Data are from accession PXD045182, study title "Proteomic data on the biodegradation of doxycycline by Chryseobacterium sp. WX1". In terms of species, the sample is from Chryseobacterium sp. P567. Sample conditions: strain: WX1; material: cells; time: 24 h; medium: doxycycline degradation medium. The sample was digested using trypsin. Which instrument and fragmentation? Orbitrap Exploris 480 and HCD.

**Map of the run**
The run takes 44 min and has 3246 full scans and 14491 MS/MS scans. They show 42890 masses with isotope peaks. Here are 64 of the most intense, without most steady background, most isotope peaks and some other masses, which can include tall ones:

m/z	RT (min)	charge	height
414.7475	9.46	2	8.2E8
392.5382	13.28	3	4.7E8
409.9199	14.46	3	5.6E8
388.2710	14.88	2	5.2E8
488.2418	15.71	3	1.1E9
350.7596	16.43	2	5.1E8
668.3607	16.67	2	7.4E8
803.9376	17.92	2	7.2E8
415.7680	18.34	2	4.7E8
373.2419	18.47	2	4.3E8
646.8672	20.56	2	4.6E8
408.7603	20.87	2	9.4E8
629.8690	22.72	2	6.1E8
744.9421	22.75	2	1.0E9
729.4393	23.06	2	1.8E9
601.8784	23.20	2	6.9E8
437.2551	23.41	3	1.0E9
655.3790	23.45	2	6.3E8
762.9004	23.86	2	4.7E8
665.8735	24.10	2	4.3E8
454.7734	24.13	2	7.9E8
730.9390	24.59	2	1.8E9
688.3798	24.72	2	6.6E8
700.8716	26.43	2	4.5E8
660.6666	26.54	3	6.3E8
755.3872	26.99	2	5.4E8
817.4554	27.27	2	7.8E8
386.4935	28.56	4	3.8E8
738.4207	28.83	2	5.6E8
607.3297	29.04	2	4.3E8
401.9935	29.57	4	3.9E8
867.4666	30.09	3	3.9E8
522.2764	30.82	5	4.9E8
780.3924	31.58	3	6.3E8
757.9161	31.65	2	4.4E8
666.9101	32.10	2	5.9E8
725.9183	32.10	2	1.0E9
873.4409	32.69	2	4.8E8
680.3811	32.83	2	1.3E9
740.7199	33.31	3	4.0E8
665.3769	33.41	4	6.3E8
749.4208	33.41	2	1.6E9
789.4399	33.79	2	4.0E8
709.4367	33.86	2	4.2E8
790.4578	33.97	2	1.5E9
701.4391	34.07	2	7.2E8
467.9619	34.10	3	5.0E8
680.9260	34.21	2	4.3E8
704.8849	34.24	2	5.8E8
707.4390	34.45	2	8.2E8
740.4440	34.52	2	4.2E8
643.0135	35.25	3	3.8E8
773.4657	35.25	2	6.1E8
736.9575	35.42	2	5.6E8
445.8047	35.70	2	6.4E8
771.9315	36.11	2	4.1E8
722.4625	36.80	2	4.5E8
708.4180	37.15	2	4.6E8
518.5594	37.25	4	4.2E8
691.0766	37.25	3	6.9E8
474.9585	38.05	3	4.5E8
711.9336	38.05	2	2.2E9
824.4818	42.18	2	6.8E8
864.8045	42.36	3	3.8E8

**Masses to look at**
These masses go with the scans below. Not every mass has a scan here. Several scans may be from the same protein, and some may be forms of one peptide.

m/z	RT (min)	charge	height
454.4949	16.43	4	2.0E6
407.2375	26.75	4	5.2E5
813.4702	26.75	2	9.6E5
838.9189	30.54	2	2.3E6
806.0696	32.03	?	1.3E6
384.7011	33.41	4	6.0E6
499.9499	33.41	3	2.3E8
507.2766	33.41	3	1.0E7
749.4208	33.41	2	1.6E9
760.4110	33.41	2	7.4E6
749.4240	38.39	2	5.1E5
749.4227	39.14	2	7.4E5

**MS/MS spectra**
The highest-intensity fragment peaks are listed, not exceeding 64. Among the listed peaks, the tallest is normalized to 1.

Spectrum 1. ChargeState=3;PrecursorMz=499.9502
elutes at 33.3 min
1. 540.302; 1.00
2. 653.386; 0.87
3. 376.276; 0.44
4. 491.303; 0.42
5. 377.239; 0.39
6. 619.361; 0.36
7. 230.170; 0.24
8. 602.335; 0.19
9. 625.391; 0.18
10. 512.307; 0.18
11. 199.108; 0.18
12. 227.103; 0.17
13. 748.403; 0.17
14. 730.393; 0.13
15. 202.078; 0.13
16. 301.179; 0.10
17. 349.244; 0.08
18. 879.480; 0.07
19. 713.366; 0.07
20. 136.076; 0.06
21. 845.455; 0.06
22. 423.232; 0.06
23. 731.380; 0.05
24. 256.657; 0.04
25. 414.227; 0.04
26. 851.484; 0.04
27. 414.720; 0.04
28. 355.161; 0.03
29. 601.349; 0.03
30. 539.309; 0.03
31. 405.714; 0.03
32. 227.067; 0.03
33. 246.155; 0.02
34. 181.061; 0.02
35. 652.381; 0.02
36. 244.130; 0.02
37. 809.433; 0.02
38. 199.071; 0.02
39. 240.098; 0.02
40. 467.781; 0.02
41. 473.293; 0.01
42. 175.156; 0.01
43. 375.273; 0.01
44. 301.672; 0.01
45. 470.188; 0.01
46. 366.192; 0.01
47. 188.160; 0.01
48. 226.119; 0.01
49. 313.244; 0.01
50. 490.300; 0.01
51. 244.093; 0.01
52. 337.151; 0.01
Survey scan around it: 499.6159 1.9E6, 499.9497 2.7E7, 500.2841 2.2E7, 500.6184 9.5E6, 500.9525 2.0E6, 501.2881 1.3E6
Peaks accounted for:
| m/z | ion |
|---|---|
| 376.276 | y_1 |
| 491.303 | y_2 |
| 246.155 | y_2²⁺ |
| 619.361 | y_3 |
| 748.403 | y_4 |
| 845.455 | y_5 |
| 423.232 | y_5²⁺ |
| 377.239 | b_1 |
| 540.302 | b_2 |
| 653.386 | b_3 |
| 879.480 | b_5 |
| 473.293 | y_2-H2O |
| 601.349 | y_3-H2O |
| 602.335 | y_3-NH3 |
| 301.179 | y_3-H2O²⁺ |
| 301.672 | y_3-NH3²⁺ |
| 730.393 | y_4-H2O |
| 731.380 | y_4-NH3 |
| 366.192 | y_4-NH3²⁺ |
| 414.227 | y_5-H2O²⁺ |
| 414.720 | y_5-NH3²⁺ |
| 349.244 | a_1 |
| 512.307 | a_2 |
| 625.391 | a_3 |
| 851.484 | a_5 |
| 199.108 | internal PE-CO |
| 227.103 | internal PE |
| 244.093 | internal QD |
| 337.151 | internal PEQ-H2O |
| 355.161 | internal PEQ |
| 470.188 | internal PEQD |
| 136.076 | imm Y |
| 230.170 | cleaved tag |
Peptide matches:
1. [TMT6plex]-FYLPEQDK[TMT6plex] - 0.99

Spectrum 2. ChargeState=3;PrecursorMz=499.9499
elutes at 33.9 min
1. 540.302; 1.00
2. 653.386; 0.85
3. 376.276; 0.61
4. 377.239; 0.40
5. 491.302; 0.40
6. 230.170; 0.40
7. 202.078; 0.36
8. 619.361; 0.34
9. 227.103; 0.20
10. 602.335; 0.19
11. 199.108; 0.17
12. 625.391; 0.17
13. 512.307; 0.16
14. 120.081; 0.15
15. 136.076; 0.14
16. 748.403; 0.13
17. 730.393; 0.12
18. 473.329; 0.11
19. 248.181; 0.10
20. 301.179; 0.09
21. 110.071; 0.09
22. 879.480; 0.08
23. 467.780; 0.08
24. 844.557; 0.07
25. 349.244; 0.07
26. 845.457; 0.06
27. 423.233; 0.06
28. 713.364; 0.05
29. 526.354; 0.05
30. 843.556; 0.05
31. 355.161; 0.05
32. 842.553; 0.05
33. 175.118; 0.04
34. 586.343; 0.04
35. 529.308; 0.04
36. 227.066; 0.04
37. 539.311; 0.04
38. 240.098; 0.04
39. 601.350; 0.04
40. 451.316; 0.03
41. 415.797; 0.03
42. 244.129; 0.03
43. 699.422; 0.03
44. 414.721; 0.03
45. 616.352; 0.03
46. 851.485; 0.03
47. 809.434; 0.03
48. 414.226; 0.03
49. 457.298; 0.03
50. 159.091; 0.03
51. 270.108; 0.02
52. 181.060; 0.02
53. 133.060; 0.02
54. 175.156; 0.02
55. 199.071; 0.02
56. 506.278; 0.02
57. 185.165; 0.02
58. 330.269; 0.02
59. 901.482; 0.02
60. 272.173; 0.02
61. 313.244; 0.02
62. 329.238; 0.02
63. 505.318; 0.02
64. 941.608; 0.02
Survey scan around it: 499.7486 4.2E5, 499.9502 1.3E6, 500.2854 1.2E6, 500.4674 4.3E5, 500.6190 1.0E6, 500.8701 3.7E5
Same precursor as scan 1. Shared peaks include scan 1's b_3, b_5, y_1, y_2, y_3, y_4, y_5 and y_5²⁺.
Peaks accounted for:
| m/z | ion |
|---|---|
| 376.276 | y_1 |
| 491.302 | y_2 |
| 619.361 | y_3 |
| 748.403 | y_4 |
| 845.457 | y_5 |
| 423.233 | y_5²⁺ |
| 377.239 | b_1 |
| 540.302 | b_2 |
| 653.386 | b_3 |
| 879.480 | b_5 |
| 601.350 | y_3-H2O |
| 602.335 | y_3-NH3 |
| 301.179 | y_3-H2O²⁺ |
| 730.393 | y_4-H2O |
| 414.226 | y_5-H2O²⁺ |
| 414.721 | y_5-NH3²⁺ |
| 349.244 | a_1 |
| 512.307 | a_2 |
| 625.391 | a_3 |
| 851.485 | a_5 |
| 199.108 | internal PE-CO |
| 227.103 | internal PE |
| 355.161 | internal PEQ |
| 120.081 | imm F |
| 136.076 | imm Y |
| 230.170 | cleaved tag |
Peptide matches:
1. [TMT6plex]-FYLPEQDK[TMT6plex] - 0.99

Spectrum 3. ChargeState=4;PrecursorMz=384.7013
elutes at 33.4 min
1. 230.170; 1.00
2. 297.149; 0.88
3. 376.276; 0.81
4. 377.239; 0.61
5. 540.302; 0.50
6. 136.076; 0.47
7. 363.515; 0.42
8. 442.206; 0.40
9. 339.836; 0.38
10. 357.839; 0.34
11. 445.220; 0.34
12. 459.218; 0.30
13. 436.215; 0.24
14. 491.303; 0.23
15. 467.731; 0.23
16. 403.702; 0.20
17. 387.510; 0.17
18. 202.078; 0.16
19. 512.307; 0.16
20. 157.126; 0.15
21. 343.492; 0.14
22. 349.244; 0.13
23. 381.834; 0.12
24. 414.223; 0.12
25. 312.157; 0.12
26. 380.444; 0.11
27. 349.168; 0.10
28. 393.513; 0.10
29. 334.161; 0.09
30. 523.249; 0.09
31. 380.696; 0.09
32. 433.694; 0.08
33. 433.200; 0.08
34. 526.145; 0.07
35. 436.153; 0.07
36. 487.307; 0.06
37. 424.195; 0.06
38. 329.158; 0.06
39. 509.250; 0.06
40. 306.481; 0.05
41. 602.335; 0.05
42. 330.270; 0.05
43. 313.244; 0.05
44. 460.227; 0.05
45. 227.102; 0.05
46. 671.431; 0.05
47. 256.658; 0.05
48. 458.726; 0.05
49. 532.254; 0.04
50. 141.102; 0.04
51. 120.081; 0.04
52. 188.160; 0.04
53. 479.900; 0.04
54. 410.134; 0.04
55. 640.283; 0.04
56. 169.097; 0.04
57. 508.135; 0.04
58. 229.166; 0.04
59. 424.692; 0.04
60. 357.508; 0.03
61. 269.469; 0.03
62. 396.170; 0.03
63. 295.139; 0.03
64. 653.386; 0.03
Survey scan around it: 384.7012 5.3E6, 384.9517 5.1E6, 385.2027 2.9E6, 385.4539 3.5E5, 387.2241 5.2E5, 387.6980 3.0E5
Relative to scan 1, this peptide measures about 37.95 Da heavier. Shared peaks include that scan's b_1, b_2, b_3, y_1 and y_2. Moved by the same mass, divided by the ion's charge: scan 1's y_5²⁺ to 442.206.
Peaks accounted for:
| m/z | ion |
|---|---|
| 376.276 | y_1 |
| 491.303 | y_2 |
| 442.206 | y_5²⁺ |
| 377.239 | b_1 |
| 540.302 | b_2 |
| 653.386 | b_3 |
| 602.335 | y_3-NH3 |
| 433.200 | y_5-H2O²⁺ |
| 433.694 | y_5-NH3²⁺ |
| 349.244 | a_1 |
| 512.307 | a_2 |
| 380.444 | p-NH3⁴⁺ |
| 508.135 | internal PE[Cation:Ca]QD |
| 120.081 | imm F |
| 136.076 | imm Y |
| 230.170 | cleaved tag |
| 380.696 | p-NH3⁴⁺ M+1 |
Peptide matches:
1. [TMT6plex]-FYLPEQDK[TMT6plex] plus a calcium ion in place of two protons (+37.947 Da), site not determined - 0.90

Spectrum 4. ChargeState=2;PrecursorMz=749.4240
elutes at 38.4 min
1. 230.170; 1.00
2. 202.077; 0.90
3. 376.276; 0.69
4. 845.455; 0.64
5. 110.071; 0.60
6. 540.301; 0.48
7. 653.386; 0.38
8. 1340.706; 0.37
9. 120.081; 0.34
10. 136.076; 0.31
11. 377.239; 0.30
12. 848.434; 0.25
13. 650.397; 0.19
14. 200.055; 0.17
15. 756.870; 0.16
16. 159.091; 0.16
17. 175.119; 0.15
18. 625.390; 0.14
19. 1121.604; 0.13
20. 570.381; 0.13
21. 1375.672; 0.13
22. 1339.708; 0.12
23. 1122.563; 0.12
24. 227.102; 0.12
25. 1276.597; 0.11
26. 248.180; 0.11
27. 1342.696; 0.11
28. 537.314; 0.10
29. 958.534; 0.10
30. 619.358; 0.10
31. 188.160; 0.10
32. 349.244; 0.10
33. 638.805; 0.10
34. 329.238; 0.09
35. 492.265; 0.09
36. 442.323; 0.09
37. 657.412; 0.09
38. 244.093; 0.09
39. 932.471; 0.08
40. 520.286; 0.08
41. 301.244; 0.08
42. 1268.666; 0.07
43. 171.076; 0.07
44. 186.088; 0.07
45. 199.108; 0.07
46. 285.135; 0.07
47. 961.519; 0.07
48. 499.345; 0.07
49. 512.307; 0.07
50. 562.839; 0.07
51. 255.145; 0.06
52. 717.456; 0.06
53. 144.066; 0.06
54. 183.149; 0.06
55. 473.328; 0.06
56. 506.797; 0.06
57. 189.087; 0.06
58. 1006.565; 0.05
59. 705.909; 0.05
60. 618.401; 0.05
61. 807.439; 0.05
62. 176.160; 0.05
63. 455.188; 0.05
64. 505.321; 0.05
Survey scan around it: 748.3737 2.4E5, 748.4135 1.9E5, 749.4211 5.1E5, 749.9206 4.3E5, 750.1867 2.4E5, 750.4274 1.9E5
Same neutral mass as scan 1, in a different charge state, but 5 min later. The peaks in common include that scan's b_1, b_2, b_3, y_1, y_3 and y_5.
Peaks accounted for:
| m/z | ion |
|---|---|
| 376.276 | y_1 |
| 619.358 | y_3 |
| 845.455 | y_5 |
| 958.534 | y_6 |
| 1121.604 | y_7 |
| 377.239 | b_1 |
| 540.301 | b_2 |
| 653.386 | b_3 |
| 1122.563 | b_7 |
| 349.244 | a_1 |
| 512.307 | a_2 |
| 625.390 | a_3 |
| 120.081 | imm F |
| 136.076 | imm Y |
| 230.170 | cleaved tag |
Peptide matches:
1. [TMT6plex]-FYLPEQDK[TMT6plex] - 0.95

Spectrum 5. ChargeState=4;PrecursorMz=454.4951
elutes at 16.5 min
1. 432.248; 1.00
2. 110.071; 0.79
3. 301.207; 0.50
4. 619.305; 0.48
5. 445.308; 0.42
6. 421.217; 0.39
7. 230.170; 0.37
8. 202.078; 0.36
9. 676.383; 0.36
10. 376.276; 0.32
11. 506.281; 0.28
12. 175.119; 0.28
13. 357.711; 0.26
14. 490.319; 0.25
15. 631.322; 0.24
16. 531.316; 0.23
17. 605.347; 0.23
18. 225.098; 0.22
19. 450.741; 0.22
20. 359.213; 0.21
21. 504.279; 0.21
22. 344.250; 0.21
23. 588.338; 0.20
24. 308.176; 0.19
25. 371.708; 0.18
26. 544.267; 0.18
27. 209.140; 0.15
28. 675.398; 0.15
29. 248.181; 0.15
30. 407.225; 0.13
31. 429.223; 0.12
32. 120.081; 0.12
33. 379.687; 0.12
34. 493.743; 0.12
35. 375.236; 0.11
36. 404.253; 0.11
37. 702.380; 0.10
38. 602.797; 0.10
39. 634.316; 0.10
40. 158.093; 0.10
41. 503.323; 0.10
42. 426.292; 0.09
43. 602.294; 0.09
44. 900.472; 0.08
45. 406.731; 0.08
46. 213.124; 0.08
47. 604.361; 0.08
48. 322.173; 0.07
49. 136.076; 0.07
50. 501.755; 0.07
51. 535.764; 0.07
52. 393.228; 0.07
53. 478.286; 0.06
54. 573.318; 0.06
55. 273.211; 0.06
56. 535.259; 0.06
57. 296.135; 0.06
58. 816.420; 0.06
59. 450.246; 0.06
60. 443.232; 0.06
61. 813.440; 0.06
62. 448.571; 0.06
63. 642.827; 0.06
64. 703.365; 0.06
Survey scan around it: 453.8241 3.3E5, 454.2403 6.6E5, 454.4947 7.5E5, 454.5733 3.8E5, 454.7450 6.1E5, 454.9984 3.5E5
Peaks accounted for:
| m/z | ion |
|---|---|
| 376.276 | y_1 |
| 490.319 | y_2 |
| 605.347 | y_3 |
| 676.383 | y_4 |
| 813.440 | y_5 |
| 407.225 | y_5²⁺ |
| 900.472 | y_6 |
| 450.741 | y_6²⁺ |
| 642.827 | y_10²⁺ |
| 301.207 | b_1 |
| 432.248 | b_2 |
| 531.316 | b_3 |
| 588.338 | b_4 |
| 702.380 | b_5 |
| 816.420 | b_6 |
| 634.316 | y_10-NH3²⁺ |
| 273.211 | a_1 |
| 404.253 | a_2 |
| 503.323 | a_3 |
| 225.098 | internal SH |
| 296.135 | internal SHA |
| 110.071 | imm H |
| 230.170 | cleaved tag |
Peptide matches:
1. [TMT6plex]-AMVGNNVSHAN[Deamidated]NK[TMT6plex] - 0.95

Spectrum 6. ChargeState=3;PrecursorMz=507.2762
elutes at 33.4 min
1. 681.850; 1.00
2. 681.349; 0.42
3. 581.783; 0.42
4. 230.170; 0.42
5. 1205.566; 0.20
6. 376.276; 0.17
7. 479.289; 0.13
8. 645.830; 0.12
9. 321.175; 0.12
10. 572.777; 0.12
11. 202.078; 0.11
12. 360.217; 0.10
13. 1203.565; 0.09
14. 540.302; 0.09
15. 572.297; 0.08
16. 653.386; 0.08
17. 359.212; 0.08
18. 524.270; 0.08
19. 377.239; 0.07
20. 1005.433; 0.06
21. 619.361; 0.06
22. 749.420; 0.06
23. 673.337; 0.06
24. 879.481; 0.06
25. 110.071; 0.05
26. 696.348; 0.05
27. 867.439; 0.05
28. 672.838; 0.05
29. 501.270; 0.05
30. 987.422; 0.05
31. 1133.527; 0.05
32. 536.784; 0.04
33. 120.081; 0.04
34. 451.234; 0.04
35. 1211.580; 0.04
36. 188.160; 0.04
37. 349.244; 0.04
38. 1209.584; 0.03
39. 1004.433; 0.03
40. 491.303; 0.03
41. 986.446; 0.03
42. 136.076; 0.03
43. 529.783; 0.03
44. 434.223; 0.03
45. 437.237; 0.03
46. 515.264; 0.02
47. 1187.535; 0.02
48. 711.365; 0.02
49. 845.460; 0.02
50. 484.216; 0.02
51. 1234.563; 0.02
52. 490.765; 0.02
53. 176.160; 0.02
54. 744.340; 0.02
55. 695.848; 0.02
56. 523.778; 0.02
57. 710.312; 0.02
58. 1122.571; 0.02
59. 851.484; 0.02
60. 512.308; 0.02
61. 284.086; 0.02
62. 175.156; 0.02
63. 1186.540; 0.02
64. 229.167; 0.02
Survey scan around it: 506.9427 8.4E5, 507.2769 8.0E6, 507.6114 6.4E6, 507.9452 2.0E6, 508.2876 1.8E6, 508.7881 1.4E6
Relative to scan 4, the neutral mass is about 21.97 Da heavier. Shared peaks include that scan's b_1, b_2, b_3, y_1 and y_3. Moved by the same mass: scan 4's y_5 to 867.439.
Peaks accounted for:
| m/z | ion |
|---|---|
| 376.276 | y_1 |
| 491.303 | y_2 |
| 619.361 | y_3 |
| 867.439 | y_5 |
| 434.223 | y_5²⁺ |
| 490.765 | y_6²⁺ |
| 572.297 | y_7²⁺ |
| 377.239 | b_1 |
| 540.302 | b_2 |
| 653.386 | b_3 |
| 349.244 | a_1 |
| 512.308 | a_2 |
| 501.270 | p-H2O³⁺ |
| 120.081 | imm F |
| 136.076 | imm Y |
| 230.170 | cleaved tag |
Peptide matches:
1. [TMT6plex]-FYLPEQDK[TMT6plex] + a sodium ion in place of a proton (+21.982 Da) (site open) - 0.90

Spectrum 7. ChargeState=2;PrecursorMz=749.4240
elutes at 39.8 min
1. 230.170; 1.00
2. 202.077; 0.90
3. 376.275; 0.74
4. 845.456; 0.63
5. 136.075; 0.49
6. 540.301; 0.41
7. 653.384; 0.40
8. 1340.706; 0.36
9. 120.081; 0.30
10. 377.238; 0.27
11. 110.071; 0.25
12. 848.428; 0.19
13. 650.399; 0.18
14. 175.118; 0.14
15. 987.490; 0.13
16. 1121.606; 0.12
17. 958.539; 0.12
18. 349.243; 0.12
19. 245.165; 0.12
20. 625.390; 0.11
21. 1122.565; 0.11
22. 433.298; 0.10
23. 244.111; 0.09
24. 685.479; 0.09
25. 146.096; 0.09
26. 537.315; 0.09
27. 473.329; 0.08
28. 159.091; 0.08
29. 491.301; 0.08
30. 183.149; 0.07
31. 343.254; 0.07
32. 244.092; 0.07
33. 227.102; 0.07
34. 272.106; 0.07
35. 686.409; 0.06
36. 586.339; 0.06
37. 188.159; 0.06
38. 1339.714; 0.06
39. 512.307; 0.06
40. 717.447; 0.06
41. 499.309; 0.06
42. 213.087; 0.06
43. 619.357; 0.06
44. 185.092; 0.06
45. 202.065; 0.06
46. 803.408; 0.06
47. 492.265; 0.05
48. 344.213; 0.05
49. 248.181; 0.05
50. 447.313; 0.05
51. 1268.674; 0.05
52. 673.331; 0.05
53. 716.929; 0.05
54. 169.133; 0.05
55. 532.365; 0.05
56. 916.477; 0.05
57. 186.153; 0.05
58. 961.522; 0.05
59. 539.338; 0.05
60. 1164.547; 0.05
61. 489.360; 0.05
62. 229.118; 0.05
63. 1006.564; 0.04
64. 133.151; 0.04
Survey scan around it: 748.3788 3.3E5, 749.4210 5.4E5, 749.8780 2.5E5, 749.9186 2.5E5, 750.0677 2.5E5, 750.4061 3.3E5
The same precursor as scan 4. Recurring here: scan 4's b_2, b_3, b_7, y_1, y_3, y_5, y_6 and y_7.
Peaks accounted for:
| m/z | ion |
|---|---|
| 376.275 | y_1 |
| 491.301 | y_2 |
| 619.357 | y_3 |
| 845.456 | y_5 |
| 958.539 | y_6 |
| 1121.606 | y_7 |
| 377.238 | b_1 |
| 540.301 | b_2 |
| 653.384 | b_3 |
| 1122.565 | b_7 |
| 349.243 | a_1 |
| 512.307 | a_2 |
| 625.390 | a_3 |
| 227.102 | internal PE |
| 244.092 | internal QD |
| 120.081 | imm F |
| 136.075 | imm Y |
| 230.170 | cleaved tag |
Peptide matches:
1. [TMT6plex]-FYLPEQDK[TMT6plex] - 0.95

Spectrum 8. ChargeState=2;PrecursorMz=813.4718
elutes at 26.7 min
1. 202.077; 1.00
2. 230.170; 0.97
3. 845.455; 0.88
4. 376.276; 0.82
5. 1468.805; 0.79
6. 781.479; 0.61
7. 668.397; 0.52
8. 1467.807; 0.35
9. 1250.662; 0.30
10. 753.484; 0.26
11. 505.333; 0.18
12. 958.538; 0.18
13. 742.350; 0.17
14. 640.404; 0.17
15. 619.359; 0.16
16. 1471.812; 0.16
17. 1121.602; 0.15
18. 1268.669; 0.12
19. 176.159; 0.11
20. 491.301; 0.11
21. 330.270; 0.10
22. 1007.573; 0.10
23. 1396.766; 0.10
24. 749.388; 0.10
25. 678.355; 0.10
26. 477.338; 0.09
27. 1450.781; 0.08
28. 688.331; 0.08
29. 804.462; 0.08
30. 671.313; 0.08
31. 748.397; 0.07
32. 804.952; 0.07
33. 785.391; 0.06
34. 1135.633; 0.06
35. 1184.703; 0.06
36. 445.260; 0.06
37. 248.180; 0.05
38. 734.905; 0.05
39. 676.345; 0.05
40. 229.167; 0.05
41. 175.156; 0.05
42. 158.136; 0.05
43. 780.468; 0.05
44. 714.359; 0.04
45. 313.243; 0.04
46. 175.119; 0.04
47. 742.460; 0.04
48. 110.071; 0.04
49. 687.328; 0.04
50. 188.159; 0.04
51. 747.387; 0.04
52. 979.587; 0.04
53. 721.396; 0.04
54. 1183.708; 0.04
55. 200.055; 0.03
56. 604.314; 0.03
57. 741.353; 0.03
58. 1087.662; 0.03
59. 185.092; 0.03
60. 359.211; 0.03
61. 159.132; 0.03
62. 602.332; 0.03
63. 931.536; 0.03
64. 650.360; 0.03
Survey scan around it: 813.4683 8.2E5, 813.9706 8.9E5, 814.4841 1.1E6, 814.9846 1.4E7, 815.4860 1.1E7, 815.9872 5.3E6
Relative to scan 4, the neutral mass is about 128.10 Da heavier. The peaks in common include that scan's y_1, y_3, y_5, y_6 and y_7. Shifted by that mass: scan 4's b_1 to 505.333 (b_2 here), b_2 to 668.397 (b_3 here), b_3 to 781.479 (b_4 here), b_7 to 1250.662 (b_8 here).
Peaks accounted for:
| m/z | ion |
|---|---|
| 376.276 | y_1 |
| 491.301 | y_2 |
| 619.359 | y_3 |
| 748.397 | y_4 |
| 845.455 | y_5 |
| 958.538 | y_6 |
| 1121.602 | y_7 |
| 1268.669 | y_8 |
| 505.333 | b_2 |
| 668.397 | b_3 |
| 781.479 | b_4 |
| 1007.573 | b_6 |
| 1135.633 | b_7 |
| 1250.662 | b_8 |
| 602.332 | y_3-NH3 |
| 330.270 | a_1 |
| 477.338 | a_2 |
| 640.404 | a_3 |
| 753.484 | a_4 |
| 804.462 | p-H2O²⁺ |
| 804.952 | p-NH3²⁺ |
| 230.170 | cleaved tag |
Peptide matches:
1. K[TMT6plex]FYLPEQDK[TMT6plex] - 0.90
2. [TMT6plex]-KFYLPEQDK[TMT6plex] - 0.10
The doubt is over which residue is modified.

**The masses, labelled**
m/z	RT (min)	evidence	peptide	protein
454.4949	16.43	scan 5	[TMT6plex]-AMVGNNVSHAN[Deamidated]NK[TMT6plex]	rpmB
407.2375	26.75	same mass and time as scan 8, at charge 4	K[TMT6plex]FYLPEQDK[TMT6plex] (site uncertain)	rpmB
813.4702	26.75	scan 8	K[TMT6plex]FYLPEQDK[TMT6plex] (site uncertain)	rpmB
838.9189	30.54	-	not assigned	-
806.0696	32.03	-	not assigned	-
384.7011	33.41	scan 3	[TMT6plex]-FYLPEQDK[TMT6plex] plus a calcium ion in place of two protons (+37.947 Da), site not determined	rpmB
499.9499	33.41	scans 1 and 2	[TMT6plex]-FYLPEQDK[TMT6plex]	rpmB
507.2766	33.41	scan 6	[TMT6plex]-FYLPEQDK[TMT6plex] with a sodium ion in place of a proton (+21.982 Da) (unlocalised)	rpmB
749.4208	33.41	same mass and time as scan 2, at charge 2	[TMT6plex]-FYLPEQDK[TMT6plex]	rpmB
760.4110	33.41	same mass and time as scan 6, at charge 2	[TMT6plex]-FYLPEQDK[TMT6plex] + a sodium ion in place of a proton (+21.982 Da) (site open)	rpmB
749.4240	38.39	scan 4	[TMT6plex]-FYLPEQDK[TMT6plex]	rpmB
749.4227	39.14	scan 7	[TMT6plex]-FYLPEQDK[TMT6plex]	rpmB

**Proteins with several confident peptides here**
- Scans 1, 2, 3, 4, 5, 6, 7 and 8: 3 peptides of Large ribosomal subunit protein bL28 (rpmB, A0A1Z3W4J5, Chryseobacterium indologenes). These scans cover residues 12-24 and 37-45 of its 80 residues.